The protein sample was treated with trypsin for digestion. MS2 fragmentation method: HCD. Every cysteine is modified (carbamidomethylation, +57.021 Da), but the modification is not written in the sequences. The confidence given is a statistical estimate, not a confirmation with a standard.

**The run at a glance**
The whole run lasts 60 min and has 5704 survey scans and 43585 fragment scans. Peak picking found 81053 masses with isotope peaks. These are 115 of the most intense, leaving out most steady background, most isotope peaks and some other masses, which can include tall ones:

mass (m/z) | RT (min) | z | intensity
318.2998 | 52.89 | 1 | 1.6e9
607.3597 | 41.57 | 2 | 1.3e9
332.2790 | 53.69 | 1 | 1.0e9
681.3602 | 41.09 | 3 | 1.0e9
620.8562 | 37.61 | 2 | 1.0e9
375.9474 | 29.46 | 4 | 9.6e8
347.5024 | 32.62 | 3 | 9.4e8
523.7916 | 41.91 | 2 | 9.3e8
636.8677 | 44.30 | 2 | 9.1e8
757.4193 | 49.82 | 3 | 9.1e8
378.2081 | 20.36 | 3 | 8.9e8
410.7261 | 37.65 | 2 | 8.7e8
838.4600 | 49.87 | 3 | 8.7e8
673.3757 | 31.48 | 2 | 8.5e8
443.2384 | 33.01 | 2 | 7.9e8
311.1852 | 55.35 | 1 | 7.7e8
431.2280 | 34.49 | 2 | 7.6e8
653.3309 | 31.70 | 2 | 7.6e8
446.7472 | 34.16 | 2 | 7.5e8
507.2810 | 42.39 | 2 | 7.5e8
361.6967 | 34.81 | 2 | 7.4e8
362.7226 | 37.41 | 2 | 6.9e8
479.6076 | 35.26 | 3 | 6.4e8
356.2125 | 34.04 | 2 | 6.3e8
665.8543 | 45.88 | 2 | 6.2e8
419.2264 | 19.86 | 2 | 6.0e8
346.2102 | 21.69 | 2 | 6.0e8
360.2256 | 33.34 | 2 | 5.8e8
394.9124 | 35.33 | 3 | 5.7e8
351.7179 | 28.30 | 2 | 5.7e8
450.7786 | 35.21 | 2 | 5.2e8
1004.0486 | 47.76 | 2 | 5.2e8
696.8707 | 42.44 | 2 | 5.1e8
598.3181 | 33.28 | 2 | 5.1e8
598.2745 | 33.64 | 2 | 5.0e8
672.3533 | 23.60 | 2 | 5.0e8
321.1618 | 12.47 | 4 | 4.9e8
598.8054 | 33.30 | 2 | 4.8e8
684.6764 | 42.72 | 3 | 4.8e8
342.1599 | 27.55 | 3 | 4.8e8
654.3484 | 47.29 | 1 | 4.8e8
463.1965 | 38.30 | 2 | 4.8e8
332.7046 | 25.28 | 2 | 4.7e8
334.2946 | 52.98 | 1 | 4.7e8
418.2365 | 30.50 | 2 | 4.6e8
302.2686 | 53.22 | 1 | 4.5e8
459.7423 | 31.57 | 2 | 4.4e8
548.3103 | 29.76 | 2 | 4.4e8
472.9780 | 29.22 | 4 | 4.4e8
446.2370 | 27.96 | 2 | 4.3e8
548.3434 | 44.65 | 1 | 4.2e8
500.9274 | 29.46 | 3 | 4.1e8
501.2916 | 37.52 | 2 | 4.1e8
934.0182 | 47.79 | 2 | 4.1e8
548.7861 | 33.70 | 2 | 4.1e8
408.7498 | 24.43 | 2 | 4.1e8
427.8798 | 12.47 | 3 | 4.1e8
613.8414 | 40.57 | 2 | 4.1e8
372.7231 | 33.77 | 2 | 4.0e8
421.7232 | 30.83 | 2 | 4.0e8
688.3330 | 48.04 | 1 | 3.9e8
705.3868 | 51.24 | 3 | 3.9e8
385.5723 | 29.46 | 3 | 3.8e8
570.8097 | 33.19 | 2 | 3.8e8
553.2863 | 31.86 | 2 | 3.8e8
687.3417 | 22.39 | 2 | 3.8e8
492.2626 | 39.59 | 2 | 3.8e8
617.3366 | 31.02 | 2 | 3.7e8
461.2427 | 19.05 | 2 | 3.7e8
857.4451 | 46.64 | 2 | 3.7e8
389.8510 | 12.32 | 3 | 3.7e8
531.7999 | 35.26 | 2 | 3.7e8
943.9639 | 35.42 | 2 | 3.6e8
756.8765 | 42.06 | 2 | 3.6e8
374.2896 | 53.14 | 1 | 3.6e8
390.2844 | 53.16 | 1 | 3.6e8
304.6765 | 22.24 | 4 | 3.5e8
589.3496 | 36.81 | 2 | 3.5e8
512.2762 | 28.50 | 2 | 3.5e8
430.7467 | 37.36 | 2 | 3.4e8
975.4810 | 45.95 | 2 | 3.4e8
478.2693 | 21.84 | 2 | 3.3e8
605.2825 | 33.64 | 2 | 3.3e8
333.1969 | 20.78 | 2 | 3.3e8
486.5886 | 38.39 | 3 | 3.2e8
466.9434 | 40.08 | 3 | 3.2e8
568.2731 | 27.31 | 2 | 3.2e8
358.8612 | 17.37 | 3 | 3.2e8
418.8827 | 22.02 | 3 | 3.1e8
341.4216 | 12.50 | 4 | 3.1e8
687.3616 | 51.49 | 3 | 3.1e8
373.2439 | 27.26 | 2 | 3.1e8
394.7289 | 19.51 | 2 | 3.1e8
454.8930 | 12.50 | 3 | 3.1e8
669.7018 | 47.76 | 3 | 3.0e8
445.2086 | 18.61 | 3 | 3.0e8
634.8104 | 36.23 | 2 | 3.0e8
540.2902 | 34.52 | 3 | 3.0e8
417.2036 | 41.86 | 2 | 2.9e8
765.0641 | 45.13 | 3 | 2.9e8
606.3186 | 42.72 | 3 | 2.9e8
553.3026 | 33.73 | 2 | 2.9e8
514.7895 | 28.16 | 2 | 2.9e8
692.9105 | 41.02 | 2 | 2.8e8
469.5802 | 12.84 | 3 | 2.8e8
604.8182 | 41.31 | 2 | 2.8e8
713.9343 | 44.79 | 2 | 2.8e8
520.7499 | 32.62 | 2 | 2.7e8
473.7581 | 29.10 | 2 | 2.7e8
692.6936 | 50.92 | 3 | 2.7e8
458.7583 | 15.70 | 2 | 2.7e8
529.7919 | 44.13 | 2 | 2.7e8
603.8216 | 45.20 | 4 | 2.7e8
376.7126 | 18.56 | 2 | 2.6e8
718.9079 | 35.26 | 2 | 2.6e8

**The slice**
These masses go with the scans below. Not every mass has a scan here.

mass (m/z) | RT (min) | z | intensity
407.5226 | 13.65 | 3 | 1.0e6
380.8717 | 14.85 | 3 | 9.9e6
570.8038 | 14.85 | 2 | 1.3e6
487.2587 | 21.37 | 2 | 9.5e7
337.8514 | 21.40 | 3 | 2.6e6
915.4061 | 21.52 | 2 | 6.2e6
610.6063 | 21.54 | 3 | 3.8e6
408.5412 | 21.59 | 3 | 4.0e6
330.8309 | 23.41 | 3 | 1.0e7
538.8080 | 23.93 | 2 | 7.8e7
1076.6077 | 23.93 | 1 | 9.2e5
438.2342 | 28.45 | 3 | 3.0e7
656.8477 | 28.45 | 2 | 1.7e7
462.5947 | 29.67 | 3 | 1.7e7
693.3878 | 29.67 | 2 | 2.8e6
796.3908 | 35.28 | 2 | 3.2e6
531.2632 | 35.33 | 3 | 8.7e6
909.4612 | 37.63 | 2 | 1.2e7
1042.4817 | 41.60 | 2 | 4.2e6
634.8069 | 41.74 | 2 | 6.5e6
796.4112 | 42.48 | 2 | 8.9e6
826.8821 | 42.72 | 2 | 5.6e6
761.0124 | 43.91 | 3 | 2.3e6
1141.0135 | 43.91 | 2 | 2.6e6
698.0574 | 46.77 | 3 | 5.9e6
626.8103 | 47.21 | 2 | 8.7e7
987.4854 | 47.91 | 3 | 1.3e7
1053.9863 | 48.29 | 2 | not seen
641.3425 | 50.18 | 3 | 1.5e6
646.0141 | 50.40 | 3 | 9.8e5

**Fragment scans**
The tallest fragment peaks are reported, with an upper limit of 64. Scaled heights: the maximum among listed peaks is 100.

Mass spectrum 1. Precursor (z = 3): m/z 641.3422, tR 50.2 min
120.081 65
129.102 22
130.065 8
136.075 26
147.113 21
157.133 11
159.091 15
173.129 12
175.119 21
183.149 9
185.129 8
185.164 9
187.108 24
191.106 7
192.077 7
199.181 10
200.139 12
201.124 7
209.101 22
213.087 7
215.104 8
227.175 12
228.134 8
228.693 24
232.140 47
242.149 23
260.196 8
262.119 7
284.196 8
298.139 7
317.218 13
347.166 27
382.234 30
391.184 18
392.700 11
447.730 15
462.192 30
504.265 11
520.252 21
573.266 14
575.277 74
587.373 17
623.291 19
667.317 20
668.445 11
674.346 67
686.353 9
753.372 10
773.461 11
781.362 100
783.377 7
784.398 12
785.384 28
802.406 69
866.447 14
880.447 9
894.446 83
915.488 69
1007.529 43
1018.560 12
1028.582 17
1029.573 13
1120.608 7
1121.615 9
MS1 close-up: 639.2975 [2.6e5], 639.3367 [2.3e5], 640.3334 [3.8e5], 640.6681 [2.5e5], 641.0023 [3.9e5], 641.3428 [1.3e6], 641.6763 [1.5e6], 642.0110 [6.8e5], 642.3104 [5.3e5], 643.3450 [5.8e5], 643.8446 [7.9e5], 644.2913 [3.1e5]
Annotated peaks: y1 +R 175.119, y2 +G 232.140, y3 +D 347.166, y4 +D 462.192, y5 +L 575.277, y6 +V 674.346, y7 +Q 802.406, y8 +L 915.488, y9 +L 1028.582, b2 +AH 209.101, b5 +PDV 520.252, b6 +F 667.317, b7 +N 781.362, b7 2+ 391.184, b8 +I 894.446, b8 2+ 447.730, b9 +L 1007.529, b9 2+ 504.265, b10 +L 1120.608, y7-H2O 784.398, y7-NH3 785.384, y7-H2O 2+ 392.700, a8 866.447, DV-CO internal 187.108, IL-CO internal 199.181, NI-CO internal 200.139, PD internal 213.087, DV internal 215.104, IL internal 227.175, NI internal 228.134, LQ internal 242.149, FN internal 262.119, PDVFN internal 573.266, PDVFNI internal 686.353, imm F 120.081, b10 isotope 1121.615
Peptide: AHPDVFNILLQVLDDGR - almost certain, 99%

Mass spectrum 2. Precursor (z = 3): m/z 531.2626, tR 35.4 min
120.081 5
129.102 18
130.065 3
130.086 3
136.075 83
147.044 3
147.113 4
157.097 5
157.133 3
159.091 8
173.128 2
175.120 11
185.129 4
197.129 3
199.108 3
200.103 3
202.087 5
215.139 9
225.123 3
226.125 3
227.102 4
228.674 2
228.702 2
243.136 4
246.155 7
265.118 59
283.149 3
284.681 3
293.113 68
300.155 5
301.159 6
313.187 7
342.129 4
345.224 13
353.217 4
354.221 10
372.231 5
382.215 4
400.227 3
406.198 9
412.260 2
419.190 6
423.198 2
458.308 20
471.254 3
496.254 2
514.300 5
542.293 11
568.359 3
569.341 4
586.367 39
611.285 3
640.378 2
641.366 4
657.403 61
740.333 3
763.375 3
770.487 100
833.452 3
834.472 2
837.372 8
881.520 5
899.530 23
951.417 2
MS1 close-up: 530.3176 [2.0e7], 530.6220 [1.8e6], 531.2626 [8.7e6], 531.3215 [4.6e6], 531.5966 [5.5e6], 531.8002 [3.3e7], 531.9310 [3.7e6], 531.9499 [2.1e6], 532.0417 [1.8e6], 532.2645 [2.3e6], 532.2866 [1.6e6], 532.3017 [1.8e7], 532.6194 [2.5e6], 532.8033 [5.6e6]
Annotated peaks: y1 +K 147.113, y3 +YW 496.254, y4 +D 611.285, y5 +E 740.333, y6 +P 837.372, y6 2+ 419.190, y7 +N 951.417, b4 471.254, b5 +A 542.293, b6 +V 641.366, y1-H2O 129.102, y1-NH3 130.086, a5 514.300, imm Y 136.075, imm W 159.091
Peptide: KNDIAVNPEDYWK - almost certain, 99%

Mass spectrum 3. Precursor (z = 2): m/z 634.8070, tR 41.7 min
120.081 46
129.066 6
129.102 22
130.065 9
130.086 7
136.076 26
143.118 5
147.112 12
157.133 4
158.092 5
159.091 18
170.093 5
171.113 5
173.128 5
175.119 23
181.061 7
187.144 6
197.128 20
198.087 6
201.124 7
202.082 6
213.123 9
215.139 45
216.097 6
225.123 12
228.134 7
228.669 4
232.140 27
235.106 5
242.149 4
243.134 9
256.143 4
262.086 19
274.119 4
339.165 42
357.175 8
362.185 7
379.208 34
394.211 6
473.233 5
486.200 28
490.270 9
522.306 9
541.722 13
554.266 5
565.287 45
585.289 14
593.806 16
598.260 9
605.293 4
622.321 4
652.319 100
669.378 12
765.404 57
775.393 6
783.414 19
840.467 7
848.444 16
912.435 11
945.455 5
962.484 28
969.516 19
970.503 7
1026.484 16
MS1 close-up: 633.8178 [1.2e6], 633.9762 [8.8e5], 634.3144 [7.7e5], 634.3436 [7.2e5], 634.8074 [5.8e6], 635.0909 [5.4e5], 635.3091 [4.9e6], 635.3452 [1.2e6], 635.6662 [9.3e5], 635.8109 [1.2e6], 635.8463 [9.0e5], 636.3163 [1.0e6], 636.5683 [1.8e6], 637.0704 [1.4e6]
Annotated peaks: y1 +R 175.119, y2 +G 232.140, y3 +F 379.208, y4 +W 565.287, y5 +S 652.319, y6 +L 765.404, y7 +M[Oxidation] 912.435, y8 +N 1026.484, b2 +EL 243.134, b3 +N 357.175, y1-NH3 158.092, y3-NH3 362.185, y7-CH4SO 848.444, y8-CH4SO 962.484, b2-H2O 225.123, b3-H2O 339.165, b4-H2O 486.200, a2 215.139, LS-CO internal 173.128, LS internal 201.124, LN internal 228.134, NM[Oxidation] internal 262.086, SW internal 274.119, imm F 120.081, imm W 159.091
Peptide: ELNM[Oxidation]LSWFGR - almost certain, 99%

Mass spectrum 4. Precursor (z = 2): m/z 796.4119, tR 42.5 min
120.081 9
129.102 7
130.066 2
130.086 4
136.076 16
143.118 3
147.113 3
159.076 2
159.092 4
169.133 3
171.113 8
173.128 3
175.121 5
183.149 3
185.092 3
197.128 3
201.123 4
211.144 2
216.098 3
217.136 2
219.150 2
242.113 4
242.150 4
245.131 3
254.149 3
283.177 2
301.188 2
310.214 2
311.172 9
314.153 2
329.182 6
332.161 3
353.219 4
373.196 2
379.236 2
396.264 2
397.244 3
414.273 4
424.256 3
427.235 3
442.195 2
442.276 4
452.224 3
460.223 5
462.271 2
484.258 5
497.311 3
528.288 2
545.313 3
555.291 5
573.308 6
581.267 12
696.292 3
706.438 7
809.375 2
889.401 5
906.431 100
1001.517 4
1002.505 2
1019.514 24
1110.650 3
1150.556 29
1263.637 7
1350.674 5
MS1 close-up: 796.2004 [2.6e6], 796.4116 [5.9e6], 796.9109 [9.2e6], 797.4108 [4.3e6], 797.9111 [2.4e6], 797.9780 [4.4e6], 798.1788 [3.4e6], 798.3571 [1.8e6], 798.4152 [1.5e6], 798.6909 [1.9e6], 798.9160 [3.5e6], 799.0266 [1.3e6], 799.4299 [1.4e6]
Annotated peaks: y1 +R 175.121, y3 +YN 452.224, y4 +E 581.267, y5 +D 696.292, y6 +I 809.375, y7 +P 906.431, y8 +I 1019.514, y9 +M 1150.556, y10 +L 1263.637, y11 +S 1350.674, b2 +LG 171.113, b3 +A 242.150, b4 +S 329.182, b6 +LM 573.308, y7-NH3 889.401, y8-H2O 1001.517, b4-H2O 311.172, b5-H2O 424.256, b6-H2O 555.291, a2 143.118, a4 301.188, a6 545.313, AS internal 159.076, SL-CO internal 173.128, IP-CO internal 183.149, SL internal 201.123, IP internal 211.144, GAS internal 216.098, LM-CO internal 217.136, LM internal 245.131, SLM-H2O internal 314.153, SLM internal 332.161, imm Y 136.076
Peptide: LGASLMIPIDEYNR - almost certain, 99%

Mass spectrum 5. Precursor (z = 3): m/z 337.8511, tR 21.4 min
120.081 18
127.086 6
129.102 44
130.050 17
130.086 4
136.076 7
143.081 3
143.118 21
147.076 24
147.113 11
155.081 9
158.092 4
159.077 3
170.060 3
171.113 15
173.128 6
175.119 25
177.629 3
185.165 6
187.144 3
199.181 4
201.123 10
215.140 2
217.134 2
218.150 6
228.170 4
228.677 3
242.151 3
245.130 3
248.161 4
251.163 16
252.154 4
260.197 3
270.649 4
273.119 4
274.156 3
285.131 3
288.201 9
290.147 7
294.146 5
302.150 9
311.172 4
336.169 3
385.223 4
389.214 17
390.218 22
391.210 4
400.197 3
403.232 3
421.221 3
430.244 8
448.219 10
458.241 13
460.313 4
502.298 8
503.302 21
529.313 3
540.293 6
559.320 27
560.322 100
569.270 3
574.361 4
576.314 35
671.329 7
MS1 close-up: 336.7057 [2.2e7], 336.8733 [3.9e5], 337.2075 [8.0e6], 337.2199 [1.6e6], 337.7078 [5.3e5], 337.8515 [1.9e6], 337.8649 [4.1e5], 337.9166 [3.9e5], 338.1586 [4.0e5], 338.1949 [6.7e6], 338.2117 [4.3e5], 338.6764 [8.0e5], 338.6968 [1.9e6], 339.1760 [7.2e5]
Annotated peaks: y1 +R 175.119, y2 +L 288.201, y3 +D 403.232, y4 +H 540.293, y4 2+ 270.649, y5 +M 671.329, y5 2+ 336.169, y7 2+ +AV 421.221, b2 +VA 171.113, b3 +A 242.151, y1-NH3 158.092, y3-H2O 385.223, y8-NH3 2+ 448.219, a2 143.118
Peptide: VAAVMHDLR - almost certain, 99%

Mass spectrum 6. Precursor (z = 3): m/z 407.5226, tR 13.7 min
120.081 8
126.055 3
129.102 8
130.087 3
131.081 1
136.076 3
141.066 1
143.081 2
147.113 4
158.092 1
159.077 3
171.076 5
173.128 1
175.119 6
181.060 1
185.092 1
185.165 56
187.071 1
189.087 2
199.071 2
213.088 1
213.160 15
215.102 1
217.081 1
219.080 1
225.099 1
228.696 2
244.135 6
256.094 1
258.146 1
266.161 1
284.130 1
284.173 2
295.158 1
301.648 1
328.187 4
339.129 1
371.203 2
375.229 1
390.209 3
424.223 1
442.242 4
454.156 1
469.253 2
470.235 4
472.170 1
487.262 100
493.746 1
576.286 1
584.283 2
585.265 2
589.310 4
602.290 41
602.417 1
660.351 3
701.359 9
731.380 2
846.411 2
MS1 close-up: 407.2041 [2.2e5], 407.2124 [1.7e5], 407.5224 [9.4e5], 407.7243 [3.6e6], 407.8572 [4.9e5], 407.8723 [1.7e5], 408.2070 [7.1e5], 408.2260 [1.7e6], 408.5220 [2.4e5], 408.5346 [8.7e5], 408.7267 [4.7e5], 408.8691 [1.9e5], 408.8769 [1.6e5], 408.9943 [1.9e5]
Annotated peaks: y1 +K 147.113, y2 +H 284.173, y3 +S 371.203, y4 +A 442.242, y5 +F 589.310, y5 2+ 295.158, y6 +A 660.351, y7 +A 731.380, y8 +D 846.411, b2 +ES 217.081, y1-H2O 129.102, y1-NH3 130.087, y2-H2O 266.161, y4-H2O 424.223, y10-H2O 2+ 493.746, b2-H2O 199.071, b3-H2O 256.094, b5-H2O 472.170, a2 189.087, imm F 120.081
Peptide: ESGTDAAFASHK - highly likely, 90%

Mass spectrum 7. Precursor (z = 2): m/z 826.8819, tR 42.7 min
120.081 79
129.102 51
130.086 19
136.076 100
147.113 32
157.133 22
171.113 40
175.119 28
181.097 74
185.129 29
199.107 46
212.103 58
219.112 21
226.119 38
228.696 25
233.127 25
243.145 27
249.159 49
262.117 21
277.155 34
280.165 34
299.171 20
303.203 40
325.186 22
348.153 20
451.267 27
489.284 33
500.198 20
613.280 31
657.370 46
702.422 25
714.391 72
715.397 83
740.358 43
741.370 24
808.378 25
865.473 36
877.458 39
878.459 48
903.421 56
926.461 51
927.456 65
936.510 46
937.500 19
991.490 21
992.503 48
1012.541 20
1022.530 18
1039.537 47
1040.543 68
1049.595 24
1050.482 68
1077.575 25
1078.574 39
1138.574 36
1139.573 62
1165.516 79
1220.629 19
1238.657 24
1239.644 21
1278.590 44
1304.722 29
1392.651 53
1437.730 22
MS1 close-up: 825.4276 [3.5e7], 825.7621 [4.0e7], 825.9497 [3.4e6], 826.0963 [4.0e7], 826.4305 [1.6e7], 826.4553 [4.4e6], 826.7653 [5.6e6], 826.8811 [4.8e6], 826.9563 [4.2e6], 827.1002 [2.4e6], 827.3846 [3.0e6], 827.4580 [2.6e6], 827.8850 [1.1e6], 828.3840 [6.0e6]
Annotated peaks: y1 +R 175.119, y3 +YL 451.267, y6 +SSD 740.358, y7 +Y 903.421, y8 +F 1050.482, y9 +D 1165.516, y10 +L 1278.590, y11 +N 1392.651, a2 233.127, PNL internal 325.186, imm F 120.081, imm Y 136.076
Peptide: YPNLDFYSSDYLR - almost certain, 99%
Likely interfering peptide: LANKPSGEELPTVFNYGPAWGVK, 3+, precursor 825.43. Ions: y1 147.113, b2 185.129, b3 299.171, y3 303.203, y4 489.284, y6 657.370, y7 714.391, y8 877.458, b9 926.461, b10 1039.537, y10 1138.574

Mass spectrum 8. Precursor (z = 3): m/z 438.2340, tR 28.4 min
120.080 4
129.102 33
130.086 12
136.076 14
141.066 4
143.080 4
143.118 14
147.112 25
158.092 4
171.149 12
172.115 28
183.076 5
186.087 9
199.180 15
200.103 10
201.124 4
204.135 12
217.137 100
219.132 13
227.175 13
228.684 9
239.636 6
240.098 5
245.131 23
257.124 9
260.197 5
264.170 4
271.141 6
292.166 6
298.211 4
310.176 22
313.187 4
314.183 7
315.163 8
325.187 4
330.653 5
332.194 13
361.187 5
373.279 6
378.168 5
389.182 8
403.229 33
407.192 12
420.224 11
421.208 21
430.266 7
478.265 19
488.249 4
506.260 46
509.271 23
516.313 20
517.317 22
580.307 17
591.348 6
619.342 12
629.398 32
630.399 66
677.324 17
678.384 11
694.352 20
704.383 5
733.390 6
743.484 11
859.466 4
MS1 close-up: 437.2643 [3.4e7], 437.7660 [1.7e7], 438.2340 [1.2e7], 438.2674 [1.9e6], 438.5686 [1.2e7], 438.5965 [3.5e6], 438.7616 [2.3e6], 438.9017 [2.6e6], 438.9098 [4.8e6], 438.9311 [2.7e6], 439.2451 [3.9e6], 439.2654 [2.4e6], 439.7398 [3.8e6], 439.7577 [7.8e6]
Annotated peaks: y1 +K 147.112, y2 +Y 310.176, y4 +AQ 509.271, y5 +A 580.307, y6 +N 694.352, b2 +KY 292.166, b3 +D 407.192, b4 +V 506.260, b5 +L 619.342, b6 +N 733.390, y1-H2O 129.102, y1-NH3 130.086, y3-H2O 420.224, y3-NH3 421.208, y6-NH3 677.324, b3-H2O 389.182, b4-H2O 488.249, a2 264.170, a4 478.265, a5 591.348, NAA internal 257.124, AAQ internal 271.141, YDV internal 378.168, imm Y 136.076
Peptide: KYDVLNAAQYK - almost certain, 99%

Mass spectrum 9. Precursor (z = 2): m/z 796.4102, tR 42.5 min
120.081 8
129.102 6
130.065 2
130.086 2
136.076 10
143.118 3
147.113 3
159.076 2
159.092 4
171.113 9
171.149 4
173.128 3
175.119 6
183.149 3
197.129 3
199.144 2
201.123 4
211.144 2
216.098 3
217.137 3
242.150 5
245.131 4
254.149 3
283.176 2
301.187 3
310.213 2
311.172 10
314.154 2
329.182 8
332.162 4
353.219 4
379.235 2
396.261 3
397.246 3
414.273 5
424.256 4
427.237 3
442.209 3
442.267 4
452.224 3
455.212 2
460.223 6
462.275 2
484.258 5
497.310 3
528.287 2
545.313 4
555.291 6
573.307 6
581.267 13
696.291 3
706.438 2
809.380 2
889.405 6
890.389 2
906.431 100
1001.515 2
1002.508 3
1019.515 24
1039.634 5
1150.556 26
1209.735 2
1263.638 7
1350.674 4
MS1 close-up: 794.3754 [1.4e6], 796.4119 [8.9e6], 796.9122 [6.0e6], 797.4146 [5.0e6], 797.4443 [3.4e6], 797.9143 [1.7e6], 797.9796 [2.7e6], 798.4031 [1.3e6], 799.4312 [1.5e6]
The same precursor as scan 4 and at about the same time. Recurring here: that scan's y4, y5, y6, y7, y8, y9, y10 and y11.
Annotated peaks: y1 +R 175.119, y3 +YN 452.224, y4 +E 581.267, y5 +D 696.291, y6 +I 809.380, y7 +P 906.431, y8 +I 1019.515, y9 +M 1150.556, y10 +L 1263.638, y11 +S 1350.674, b2 +LG 171.113, b3 +A 242.150, b4 +S 329.182, b5 +L 442.267, b6 +M 573.307, y7-NH3 889.405, b4-H2O 311.172, b5-H2O 424.256, b6-H2O 555.291, a2 143.118, a4 301.187, a5 414.273, a6 545.313, AS internal 159.076, SL-CO internal 173.128, IP-CO internal 183.149, SL internal 201.123, IP internal 211.144, GAS internal 216.098, LM-CO internal 217.137, LM internal 245.131, SLM-H2O internal 314.154, SLM internal 332.162, PIDE internal 455.212, imm Y 136.076
Peptide: LGASLMIPIDEYNR - almost certain, 99%

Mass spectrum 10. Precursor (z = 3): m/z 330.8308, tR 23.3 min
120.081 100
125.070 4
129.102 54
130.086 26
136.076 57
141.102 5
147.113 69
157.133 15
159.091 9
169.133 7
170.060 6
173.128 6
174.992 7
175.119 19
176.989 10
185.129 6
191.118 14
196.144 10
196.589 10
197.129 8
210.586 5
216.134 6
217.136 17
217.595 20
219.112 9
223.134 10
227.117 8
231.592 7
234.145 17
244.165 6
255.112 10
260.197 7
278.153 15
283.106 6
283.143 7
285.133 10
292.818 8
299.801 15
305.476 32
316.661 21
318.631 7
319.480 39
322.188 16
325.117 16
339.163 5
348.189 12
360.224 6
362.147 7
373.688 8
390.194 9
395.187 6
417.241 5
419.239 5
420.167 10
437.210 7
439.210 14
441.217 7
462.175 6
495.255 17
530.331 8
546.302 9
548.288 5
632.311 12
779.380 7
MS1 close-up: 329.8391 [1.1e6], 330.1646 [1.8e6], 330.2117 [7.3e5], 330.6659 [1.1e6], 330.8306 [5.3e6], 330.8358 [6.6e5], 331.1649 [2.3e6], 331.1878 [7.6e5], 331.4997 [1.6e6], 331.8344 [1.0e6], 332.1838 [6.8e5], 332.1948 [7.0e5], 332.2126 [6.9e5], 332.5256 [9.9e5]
Annotated peaks: y1 +K 147.113, y2 +S 234.145, y3 +N 348.189, y4 +F 495.255, y5 +H 632.311, y5 2+ 316.661, y6 +F 779.380, y6 2+ 390.194, y7 3+ +P 292.818, y1-H2O 129.102, y1-NH3 130.086, y2-H2O 216.134, imm F 120.081
Peptide: NPFHFNSK - almost certain, 99%

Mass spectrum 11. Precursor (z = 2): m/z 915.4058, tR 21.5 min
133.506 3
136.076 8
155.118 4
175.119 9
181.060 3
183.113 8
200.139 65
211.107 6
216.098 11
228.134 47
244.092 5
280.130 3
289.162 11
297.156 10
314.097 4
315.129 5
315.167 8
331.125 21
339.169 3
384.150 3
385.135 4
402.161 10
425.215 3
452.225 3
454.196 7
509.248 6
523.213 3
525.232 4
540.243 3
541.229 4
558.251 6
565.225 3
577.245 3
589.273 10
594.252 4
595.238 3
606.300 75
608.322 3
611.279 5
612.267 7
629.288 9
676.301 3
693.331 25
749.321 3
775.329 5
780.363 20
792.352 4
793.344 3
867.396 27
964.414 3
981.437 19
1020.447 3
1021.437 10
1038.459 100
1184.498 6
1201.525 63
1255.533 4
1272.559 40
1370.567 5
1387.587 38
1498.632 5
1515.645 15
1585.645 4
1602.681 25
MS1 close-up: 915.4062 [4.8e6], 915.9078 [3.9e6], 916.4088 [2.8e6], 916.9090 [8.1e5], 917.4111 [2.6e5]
Annotated peaks: y1 +R 175.119, y2 +N 289.162, y3 +Y 452.225, y4 +G 509.248, y5 +P 606.300, y6 +S 693.331, y7 +S 780.363, y8 +S 867.396, y9 +N 981.437, y10 +G 1038.459, y11 +Y 1201.525, y12 +A 1272.559, y13 +D 1387.587, y14 +Q 1515.645, y15 +S 1602.681, b2 +NL 228.134, b3 +S 315.167, b5 +QD 558.251, b6 +A 629.288, b7 +Y 792.352, y5-NH3 589.273, y6-NH3 676.301, y9-NH3 964.414, y10-H2O 1020.447, y10-NH3 1021.437, y11-NH3 1184.498, y12-NH3 1255.533, y13-NH3 1370.567, y14-NH3 1498.632, y14-H2O 2+ 749.321, y15-NH3 1585.645, b2-NH3 211.107, b3-H2O 297.156, b4-H2O 425.215, b5-H2O 540.243, b5-NH3 541.229, b6-H2O 611.279, b6-NH3 612.267, b7-NH3 775.329, a2 200.139, SQ internal 216.098, QD internal 244.092, QDA internal 315.129, SQD internal 331.125, SQDA internal 402.161, imm Y 136.076
Peptide: NLSQDAYGNSSSPGYNR - almost certain, 99%

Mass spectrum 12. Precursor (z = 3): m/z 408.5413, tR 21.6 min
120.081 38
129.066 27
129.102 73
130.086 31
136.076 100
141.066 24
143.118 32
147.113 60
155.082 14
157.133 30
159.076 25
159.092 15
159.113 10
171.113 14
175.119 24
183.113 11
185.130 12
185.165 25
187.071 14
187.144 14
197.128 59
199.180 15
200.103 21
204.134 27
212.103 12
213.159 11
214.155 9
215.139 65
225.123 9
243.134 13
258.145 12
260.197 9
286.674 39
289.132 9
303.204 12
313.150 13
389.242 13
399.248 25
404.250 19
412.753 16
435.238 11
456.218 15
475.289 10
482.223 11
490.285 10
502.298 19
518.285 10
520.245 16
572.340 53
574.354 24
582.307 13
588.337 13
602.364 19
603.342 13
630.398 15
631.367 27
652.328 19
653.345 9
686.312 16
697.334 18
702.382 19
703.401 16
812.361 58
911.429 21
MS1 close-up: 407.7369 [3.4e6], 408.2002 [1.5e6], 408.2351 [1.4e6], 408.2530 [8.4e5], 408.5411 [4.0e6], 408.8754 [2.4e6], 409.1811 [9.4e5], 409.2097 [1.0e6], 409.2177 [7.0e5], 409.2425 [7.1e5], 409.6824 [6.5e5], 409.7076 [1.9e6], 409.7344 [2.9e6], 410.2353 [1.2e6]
Annotated peaks: y1 +K 147.113, y3 +CK 435.238, y4 +F 582.307, y5 +D 697.334, y6 +D 812.361, y7 +V 911.429, y7 2+ 456.218, y9 2+ +GA 520.245, b2 +IA 185.130, y1-H2O 129.102, y1-NH3 130.086, a2 157.133, a3 214.155, AGA internal 200.103, imm F 120.081
Peptide: IAGAVDDFCKK - almost certain, 99%

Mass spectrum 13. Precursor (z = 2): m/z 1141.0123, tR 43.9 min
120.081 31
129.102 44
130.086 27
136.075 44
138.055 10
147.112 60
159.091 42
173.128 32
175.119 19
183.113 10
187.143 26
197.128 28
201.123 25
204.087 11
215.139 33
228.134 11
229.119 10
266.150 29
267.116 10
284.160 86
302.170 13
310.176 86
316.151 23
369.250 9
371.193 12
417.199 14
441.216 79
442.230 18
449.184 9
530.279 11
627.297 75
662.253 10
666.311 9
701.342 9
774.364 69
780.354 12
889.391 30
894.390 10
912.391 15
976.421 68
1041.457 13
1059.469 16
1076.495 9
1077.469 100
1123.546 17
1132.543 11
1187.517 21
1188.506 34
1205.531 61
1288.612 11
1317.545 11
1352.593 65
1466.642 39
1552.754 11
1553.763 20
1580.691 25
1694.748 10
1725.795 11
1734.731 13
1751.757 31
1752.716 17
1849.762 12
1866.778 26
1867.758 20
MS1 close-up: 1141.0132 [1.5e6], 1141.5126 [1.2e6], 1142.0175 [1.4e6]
Annotated peaks: y1 +K 147.112, y2 +Y 310.176, y3 +M 441.216, y4 +W 627.297, y5 +F 774.364, y6 +D 889.391, y7 +S 976.421, y8 +T 1077.469, y9 +Q 1205.531, y10 +F 1352.593, y11 +N 1466.642, y12 +N 1580.691, y13 +N 1694.748, y14 +G 1751.757, y15 +D 1866.778, b2 +LT 215.139, b3 +S 302.170, b5 +LD 530.279, b7 +GN 701.342, b10 +NNF 1076.495, y1-H2O 129.102, y1-NH3 130.086, y9-NH3 1188.506, y14-NH3 1734.731, y15-NH3 1849.762, b2-H2O 197.128, b3-H2O 284.160, b9-NH3 912.391, b10-NH3 1059.469, b11-NH3 1187.517, a2 187.143, SL-CO internal 173.128, SL-H2O internal 183.113, SL internal 201.123, LD internal 229.119, SLD internal 316.151, TSLD internal 417.199, DFW internal 449.184, imm F 120.081, imm Y 136.075, imm W 159.091
Peptide: LTSLDGNNNFQTSDFWMYK - almost certain, 99%

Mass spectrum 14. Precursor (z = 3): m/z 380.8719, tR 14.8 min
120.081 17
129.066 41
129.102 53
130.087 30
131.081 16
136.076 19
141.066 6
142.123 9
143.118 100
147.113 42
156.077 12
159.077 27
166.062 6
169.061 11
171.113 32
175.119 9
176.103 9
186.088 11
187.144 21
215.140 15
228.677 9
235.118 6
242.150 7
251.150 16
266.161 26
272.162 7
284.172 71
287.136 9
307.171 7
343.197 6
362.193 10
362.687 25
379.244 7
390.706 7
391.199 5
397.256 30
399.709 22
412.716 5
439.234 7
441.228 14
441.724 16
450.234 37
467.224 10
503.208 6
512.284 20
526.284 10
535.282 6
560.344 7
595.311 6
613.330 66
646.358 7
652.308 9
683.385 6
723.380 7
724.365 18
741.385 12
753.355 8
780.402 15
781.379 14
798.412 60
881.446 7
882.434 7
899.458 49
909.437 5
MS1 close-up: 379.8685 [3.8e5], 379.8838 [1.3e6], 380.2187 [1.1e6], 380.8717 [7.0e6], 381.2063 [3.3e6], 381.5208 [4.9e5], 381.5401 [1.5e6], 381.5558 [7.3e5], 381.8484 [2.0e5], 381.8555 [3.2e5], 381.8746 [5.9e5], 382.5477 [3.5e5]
Annotated peaks: y1 +K 147.113, y2 +H 284.172, y3 +I 397.256, y4 +D 512.284, y5 +T 613.330, y5 2+ 307.171, y6 +Q 741.385, y7 +G 798.412, y7 2+ 399.709, y8 +T 899.458, y8 2+ 450.234, y10 2+ +GL 535.282, b2 +AG 129.066, b3 +L 242.150, b4 +T 343.197, y1-H2O 129.102, y1-NH3 130.087, y2-H2O 266.161, y3-H2O 379.244, y6-H2O 723.380, y6-NH3 724.365, y6-H2O 2+ 362.193, y6-NH3 2+ 362.687, y7-H2O 780.402, y7-NH3 781.379, y7-H2O 2+ 390.706, y7-NH3 2+ 391.199, y8-H2O 881.446, y8-NH3 882.434, y8-H2O 2+ 441.228, y8-NH3 2+ 441.724, y10-H2O 2+ 526.284, TG-CO internal 131.081, TG-H2O internal 141.066, GL-CO internal 143.118, TG internal 159.077, GL internal 171.113, GQ internal 186.088, LT-CO internal 187.144, LT internal 215.140, IH internal 251.150, GLT internal 272.162, TGQ internal 287.136, TDIH internal 467.224
Peptide: AGLTGQTDIHK - almost certain, 99%

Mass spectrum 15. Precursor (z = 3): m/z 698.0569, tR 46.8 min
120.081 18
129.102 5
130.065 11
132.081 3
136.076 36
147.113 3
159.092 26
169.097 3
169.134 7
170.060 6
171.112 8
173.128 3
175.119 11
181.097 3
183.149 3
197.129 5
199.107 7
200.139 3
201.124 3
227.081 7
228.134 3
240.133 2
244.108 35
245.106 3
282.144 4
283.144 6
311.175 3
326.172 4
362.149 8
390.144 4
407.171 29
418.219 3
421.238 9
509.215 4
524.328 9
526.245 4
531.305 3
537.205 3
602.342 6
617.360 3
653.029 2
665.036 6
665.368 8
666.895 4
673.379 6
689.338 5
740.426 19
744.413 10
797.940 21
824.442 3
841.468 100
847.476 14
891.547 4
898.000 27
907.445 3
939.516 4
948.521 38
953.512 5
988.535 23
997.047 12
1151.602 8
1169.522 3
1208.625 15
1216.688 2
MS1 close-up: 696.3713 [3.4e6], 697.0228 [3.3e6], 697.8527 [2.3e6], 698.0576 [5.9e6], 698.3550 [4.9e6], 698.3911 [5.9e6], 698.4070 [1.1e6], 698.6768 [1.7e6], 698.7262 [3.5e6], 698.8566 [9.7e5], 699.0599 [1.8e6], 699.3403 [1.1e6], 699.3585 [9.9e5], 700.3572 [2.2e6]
Annotated peaks: y1 +R 175.119, y7 891.547, y8 2+ +R 524.328, y10 2+ +AD 617.360, y11 2+ +V 666.895, y12 2+ +F 740.426, y13 2+ +D 797.940, y14 2+ +V 847.476, y15 2+ +T 898.000, y16 2+ +T 948.521, y17 2+ +P 997.047, y17 3+ 665.036, b2 +VP 197.129, y10-NH3 1216.688, y16-H2O 2+ 939.516, y17-NH3 2+ 988.535, a2 169.134, imm F 120.081, y17 3+ isotope 665.368
Peptide: VPTTVDFVADRPFLFVIR - almost certain, 99%
Likely interfering peptide: WGYFPAAALGWR, 2+, precursor 697.85. Ions: b2 244.108, b3 407.171, y3 418.219, y4 531.305, y5 602.342, y6 673.379, y7 744.413, y8 841.468, y10 1151.602, y11 1208.625

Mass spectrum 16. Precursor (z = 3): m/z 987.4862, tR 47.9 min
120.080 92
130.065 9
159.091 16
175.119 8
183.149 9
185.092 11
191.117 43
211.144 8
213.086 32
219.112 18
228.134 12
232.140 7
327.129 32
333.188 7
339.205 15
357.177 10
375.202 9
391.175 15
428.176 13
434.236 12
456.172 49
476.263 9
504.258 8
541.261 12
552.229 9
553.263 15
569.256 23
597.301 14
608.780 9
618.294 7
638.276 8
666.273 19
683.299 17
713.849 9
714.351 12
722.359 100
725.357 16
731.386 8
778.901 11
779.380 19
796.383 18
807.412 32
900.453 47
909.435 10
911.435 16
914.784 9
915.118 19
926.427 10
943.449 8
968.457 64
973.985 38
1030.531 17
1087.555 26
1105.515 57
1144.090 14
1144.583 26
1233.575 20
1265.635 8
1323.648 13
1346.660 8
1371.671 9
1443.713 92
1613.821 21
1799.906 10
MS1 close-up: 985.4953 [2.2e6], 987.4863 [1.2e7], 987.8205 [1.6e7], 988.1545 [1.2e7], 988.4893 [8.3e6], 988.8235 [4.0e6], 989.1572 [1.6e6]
Annotated peaks: y1 +R 175.119, y2 +G 232.140, y3 +T 333.188, y4 +T 434.236, y5 +Y 597.301, y6 +Q 725.357, y7 +W 911.435, y8 +G 968.457, y9 +H 1105.515, y9 2+ 553.263, y10 +Q 1233.575, y11 +L 1346.660, y12 +P 1443.713, y12 2+ 722.359, y13 2+ +L 778.901, y14 +G 1613.821, y14 2+ 807.412, y15 +W 1799.906, y15 2+ 900.453, y16 2+ +F 973.985, y17 2+ +L 1030.531, y18 2+ +N 1087.555, y19 2+ +L 1144.090, y21 2+ +NE 1265.635, y23 2+ +PD 1371.671, y23 3+ 914.784, b2 +FA 219.112, y10-NH3 2+ 608.780, y12-NH3 2+ 713.849, a2 191.117, LP-CO internal 183.149, PD-CO internal 185.092, LP internal 211.144, PD internal 213.086, LN internal 228.134, PDN internal 327.129, PLQ internal 339.205, NEL internal 357.177, NLF internal 375.202, FWG internal 391.175, PDNE internal 456.172, PLQH internal 476.263, LFWG internal 504.258, PDNEL internal 569.256, PDNELN internal 683.299, imm F 120.080, imm W 159.091, y12-NH3 2+ isotope 714.351, y23 3+ isotope 915.118, y19 2+ isotope 1144.583
Peptide: FAPDNELNLFWGLPLQHGWQYTTGR - almost certain, 99%

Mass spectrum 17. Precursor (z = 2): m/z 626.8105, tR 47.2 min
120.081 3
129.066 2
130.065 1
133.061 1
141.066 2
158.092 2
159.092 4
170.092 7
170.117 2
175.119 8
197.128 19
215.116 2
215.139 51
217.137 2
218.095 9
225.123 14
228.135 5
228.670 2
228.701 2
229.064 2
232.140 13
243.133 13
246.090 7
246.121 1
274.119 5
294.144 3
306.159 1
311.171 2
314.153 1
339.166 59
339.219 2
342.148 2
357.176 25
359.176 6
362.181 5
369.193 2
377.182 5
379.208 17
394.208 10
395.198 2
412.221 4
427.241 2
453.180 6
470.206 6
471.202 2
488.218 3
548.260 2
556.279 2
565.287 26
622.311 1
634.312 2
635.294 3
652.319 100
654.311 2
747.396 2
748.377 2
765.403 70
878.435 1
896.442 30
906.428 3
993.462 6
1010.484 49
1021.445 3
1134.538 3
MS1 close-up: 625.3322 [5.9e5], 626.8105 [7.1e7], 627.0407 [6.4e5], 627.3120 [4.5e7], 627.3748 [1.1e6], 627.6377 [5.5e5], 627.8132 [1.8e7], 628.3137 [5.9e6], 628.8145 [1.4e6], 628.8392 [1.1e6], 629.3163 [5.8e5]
Compared with scan 3, this peptide measures about 15.99 Da lighter. Shared peaks include that scan's b2, b3, y1, y2, y3, y4, y5 and y6. Shifted by that mass: that scan's y7 to 896.442, y8 to 1010.484.
Annotated peaks: y1 +R 175.119, y2 +G 232.140, y3 +F 379.208, y4 +W 565.287, y5 +S 652.319, y6 +L 765.403, y7 +M 896.442, y8 +N 1010.484, b2 +EL 243.133, b3 +N 357.176, b4 +M 488.218, y1-NH3 158.092, y2-NH3 215.116, y3-NH3 362.181, y4-NH3 548.260, y5-H2O 634.312, y5-NH3 635.294, y6-H2O 747.396, y6-NH3 748.377, y7-H2O 878.435, y8-NH3 993.462, b2-H2O 225.123, b3-H2O 339.166, b4-H2O 470.206, a2 215.139, NM-CO internal 218.095, LN internal 228.135, NM internal 246.090, SW-CO internal 246.121, SW internal 274.119, LNM internal 359.176, imm F 120.081, imm W 159.092
Peptide: ELNMLSWFGR - almost certain, 99%

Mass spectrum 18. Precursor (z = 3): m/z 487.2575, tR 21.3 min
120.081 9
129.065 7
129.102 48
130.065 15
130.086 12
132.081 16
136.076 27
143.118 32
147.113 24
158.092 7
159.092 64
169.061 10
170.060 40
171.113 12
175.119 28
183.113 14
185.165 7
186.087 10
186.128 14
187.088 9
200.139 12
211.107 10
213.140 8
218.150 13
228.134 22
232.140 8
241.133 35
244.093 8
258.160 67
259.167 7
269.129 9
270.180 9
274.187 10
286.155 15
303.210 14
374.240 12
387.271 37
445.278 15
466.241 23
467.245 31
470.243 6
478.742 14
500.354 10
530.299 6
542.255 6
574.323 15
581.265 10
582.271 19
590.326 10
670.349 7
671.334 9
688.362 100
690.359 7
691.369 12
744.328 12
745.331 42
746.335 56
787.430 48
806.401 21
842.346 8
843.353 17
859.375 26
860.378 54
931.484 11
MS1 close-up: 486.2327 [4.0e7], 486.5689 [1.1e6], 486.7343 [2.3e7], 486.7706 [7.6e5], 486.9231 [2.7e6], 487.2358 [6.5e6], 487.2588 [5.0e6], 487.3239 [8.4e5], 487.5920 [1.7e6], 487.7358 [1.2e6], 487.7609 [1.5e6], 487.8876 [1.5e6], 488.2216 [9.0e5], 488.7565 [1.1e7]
Annotated peaks: y1 +R 175.119, y2 +V 274.187, y3 +I 387.271, y4 +I 500.354, y8 931.484, y8 2+ 466.241, b2 +GQ 186.087, b2-NH3 169.061, a2 158.092
Peptide: GQDVKDDNSIIVR as its M+1 isotope - highly likely, 90%

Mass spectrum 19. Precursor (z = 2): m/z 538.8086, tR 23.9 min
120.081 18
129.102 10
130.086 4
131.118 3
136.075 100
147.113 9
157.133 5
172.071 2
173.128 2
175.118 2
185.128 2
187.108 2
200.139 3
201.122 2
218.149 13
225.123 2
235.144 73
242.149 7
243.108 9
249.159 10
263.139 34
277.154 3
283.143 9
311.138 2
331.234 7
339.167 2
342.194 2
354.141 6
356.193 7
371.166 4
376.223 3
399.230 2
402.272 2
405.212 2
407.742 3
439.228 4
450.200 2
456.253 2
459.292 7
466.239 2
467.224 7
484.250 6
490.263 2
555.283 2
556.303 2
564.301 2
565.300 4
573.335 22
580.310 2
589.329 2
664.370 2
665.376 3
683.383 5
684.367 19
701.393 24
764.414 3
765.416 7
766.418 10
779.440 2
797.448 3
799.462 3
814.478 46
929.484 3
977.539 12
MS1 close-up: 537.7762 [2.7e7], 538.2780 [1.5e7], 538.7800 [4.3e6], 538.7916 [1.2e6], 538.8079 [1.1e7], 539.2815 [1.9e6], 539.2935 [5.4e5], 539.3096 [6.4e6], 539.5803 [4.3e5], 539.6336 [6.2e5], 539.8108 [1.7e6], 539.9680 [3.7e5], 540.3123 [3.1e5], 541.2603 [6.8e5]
Annotated peaks: y1 +K 147.113, y2 +A 218.149, y3 +I 331.234, y4 +A 402.272, y5 +G 459.292, y6 +N 573.335, y7 +Q 701.393, y8 +L 814.478, y8 2+ 407.742, y9 +Y 977.539, b2 +VY 263.139, b3 +L 376.223, y1-H2O 129.102, y1-NH3 130.086, y2-H2O 200.139, y2-NH3 201.122, y6-NH3 556.303, y7-NH3 684.367, y8-NH3 797.448, y8-NH3 2+ 399.230, a2 235.144, AI-CO internal 157.133, NG internal 172.071, AI internal 185.128, LQ internal 242.149, QN internal 243.108, YL-CO internal 249.159, YL internal 277.154, LQN internal 356.193, QNGA internal 371.166, YLQ internal 405.212, imm Y 136.075
Peptide: VYLQNGAIAK - almost certain, 99%

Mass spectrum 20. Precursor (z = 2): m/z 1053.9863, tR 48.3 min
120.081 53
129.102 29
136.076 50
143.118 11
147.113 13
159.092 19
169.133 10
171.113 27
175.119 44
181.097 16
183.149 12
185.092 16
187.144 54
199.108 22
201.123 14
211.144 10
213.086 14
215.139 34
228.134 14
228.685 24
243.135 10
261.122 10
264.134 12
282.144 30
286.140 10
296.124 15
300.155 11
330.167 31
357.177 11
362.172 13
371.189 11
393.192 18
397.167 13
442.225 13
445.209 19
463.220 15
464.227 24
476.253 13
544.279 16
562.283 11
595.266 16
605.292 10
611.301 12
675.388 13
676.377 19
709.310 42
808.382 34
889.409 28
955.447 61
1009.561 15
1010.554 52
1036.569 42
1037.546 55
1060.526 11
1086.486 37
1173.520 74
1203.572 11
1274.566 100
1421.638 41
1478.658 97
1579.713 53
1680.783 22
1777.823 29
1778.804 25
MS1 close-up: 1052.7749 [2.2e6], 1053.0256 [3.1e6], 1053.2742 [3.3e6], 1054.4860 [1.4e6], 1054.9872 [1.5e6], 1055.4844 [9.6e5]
Annotated peaks: y1 +R 175.119, y3 +SM 393.192, y4 +A 464.227, y5 +M 595.266, y6 +N 709.310, y7 +V 808.382, y8 +F 955.447, y9 +M 1086.486, y10 +S 1173.520, y11 +T 1274.566, y12 +F 1421.638, y13 +G 1478.658, y14 +T 1579.713, y16 +PT 1777.823, y16 2+ 889.409, b2 +TL 215.139, b3 +D 330.167, b6-H2O 611.301, a2 187.144, PT-CO internal 171.113, PT-H2O internal 181.097, DP-CO internal 185.092, PT internal 199.108, DP internal 213.086, PTT-H2O internal 282.144, PTT internal 300.155, PTTG internal 357.177, PTTGFT internal 605.292, imm F 120.081
Peptide: TLDPTTGFTSMFVNMASMR - almost certain, 99%

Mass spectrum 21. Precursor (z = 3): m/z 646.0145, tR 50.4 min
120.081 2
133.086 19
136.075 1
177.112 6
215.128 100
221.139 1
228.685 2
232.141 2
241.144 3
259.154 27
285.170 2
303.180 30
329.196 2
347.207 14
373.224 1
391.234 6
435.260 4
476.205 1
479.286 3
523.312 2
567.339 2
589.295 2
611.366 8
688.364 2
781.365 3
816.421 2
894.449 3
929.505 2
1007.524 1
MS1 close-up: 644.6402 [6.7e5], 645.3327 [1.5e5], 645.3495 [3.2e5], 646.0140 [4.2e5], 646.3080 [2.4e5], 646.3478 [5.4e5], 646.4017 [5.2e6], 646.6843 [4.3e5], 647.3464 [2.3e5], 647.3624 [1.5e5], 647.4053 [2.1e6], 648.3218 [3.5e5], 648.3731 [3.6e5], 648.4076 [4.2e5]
Annotated peaks: nothing assigned
Peptide: no confident match

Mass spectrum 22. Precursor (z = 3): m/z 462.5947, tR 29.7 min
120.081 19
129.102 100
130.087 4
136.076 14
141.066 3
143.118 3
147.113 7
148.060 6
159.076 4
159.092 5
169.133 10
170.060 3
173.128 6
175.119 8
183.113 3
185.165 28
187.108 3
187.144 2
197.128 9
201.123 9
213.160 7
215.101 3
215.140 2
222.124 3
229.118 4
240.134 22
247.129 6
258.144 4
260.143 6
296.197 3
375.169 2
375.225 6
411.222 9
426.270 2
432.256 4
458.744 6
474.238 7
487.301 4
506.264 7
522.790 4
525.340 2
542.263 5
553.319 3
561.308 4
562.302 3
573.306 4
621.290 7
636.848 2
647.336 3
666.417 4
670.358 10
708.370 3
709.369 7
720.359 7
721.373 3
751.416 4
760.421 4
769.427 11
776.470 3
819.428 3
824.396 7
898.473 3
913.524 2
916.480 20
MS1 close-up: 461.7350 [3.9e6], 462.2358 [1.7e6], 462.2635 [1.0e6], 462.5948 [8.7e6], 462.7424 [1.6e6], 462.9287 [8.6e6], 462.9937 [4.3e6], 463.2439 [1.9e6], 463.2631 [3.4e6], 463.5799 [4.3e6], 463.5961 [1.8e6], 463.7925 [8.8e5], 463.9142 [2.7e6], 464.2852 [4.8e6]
Annotated peaks: y1 +E 148.060, y2 +V 247.129, y3 +K 375.225, y4 +M 506.264, y5 +D 621.290, y6 +V 720.359, y7 +V 819.428, y8 +P 916.480, y8 2+ 458.744, y9 2+ +K 522.790, y11 2+ +VE 636.848, b2 +IV 213.160, b6 666.417, y2-H2O 229.118, y8-H2O 898.473, a2 185.165, PVV internal 296.197, DMK internal 375.169, PVVD internal 411.222, VDMK internal 474.238, PVVDM internal 542.263, PVVDMK internal 670.358
Peptide: IVEKPVVDMKVE - almost certain, 99%

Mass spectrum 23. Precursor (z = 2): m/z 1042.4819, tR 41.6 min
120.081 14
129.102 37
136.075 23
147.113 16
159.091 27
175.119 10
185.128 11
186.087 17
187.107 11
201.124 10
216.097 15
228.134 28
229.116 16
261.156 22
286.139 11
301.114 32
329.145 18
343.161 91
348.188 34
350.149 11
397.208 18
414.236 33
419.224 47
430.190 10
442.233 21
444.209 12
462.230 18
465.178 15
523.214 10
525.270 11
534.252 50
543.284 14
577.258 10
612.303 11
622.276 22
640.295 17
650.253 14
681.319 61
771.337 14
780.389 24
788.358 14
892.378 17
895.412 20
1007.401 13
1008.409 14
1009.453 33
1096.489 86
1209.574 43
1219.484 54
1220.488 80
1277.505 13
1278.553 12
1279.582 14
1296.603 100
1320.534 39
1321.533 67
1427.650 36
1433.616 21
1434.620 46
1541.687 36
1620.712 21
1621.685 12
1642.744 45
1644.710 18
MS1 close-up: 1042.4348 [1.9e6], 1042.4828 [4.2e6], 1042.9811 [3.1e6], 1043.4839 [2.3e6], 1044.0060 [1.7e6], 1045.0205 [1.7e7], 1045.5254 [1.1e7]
Annotated peaks: y1 +K 147.113, y2 +N 261.156, y3 +S 348.188, y4 +A 419.224, y5 +D 534.252, y6 +F 681.319, y7 +V 780.389, y8 +D 895.412, y9 +N 1009.453, y10 +S 1096.489, y11 +L 1209.574, y12 +S 1296.603, y13 +M 1427.650, y14 +N 1541.687, y15 +T 1642.744, b3 +GGL 228.134, b4 +D 343.161, b5 +V 442.233, b8 +TNM 788.358, y1-H2O 129.102, y12-NH3 1279.582, b6-H2O 525.270, b7-NH3 640.295, a5 414.236, VT internal 201.124, TN internal 216.097, LD internal 229.116, GLD internal 286.139, NDV internal 329.145, DVTN internal 430.190, imm F 120.081
Peptide: GGLDVTNMSLSNDVFDASNK - almost certain, 99%

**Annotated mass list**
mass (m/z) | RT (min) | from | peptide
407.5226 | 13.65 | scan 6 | ESGTDAAFASHK
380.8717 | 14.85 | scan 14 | AGLTGQTDIHK
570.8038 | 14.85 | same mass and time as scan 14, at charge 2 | AGLTGQTDIHK
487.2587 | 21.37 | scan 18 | GQDVKDDNSIIVR as its M+1 isotope
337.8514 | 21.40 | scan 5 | VAAVMHDLR
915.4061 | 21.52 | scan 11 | NLSQDAYGNSSSPGYNR
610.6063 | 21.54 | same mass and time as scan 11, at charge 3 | NLSQDAYGNSSSPGYNR
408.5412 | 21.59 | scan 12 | IAGAVDDFCKK
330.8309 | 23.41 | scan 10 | NPFHFNSK
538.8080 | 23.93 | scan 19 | VYLQNGAIAK
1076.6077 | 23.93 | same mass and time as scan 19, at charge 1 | VYLQNGAIAK
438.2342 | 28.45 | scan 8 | KYDVLNAAQYK
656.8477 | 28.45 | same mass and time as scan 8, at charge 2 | KYDVLNAAQYK
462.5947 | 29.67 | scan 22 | IVEKPVVDMKVE
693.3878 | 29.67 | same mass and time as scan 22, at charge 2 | IVEKPVVDMKVE
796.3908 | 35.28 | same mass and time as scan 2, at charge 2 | KNDIAVNPEDYWK
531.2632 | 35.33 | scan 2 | KNDIAVNPEDYWK
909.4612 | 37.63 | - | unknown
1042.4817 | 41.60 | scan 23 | GGLDVTNMSLSNDVFDASNK
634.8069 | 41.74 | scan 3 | ELNM[Oxidation]LSWFGR
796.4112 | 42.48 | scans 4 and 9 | LGASLMIPIDEYNR
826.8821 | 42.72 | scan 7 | YPNLDFYSSDYLR
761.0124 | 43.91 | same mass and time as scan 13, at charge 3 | LTSLDGNNNFQTSDFWMYK
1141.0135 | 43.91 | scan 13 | LTSLDGNNNFQTSDFWMYK
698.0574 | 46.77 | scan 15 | VPTTVDFVADRPFLFVIR
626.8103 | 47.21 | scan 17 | ELNMLSWFGR
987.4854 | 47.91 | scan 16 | FAPDNELNLFWGLPLQHGWQYTTGR
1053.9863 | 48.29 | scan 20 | TLDPTTGFTSMFVNMASMR
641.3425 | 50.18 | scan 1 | AHPDVFNILLQVLDDGR
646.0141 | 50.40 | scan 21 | unknown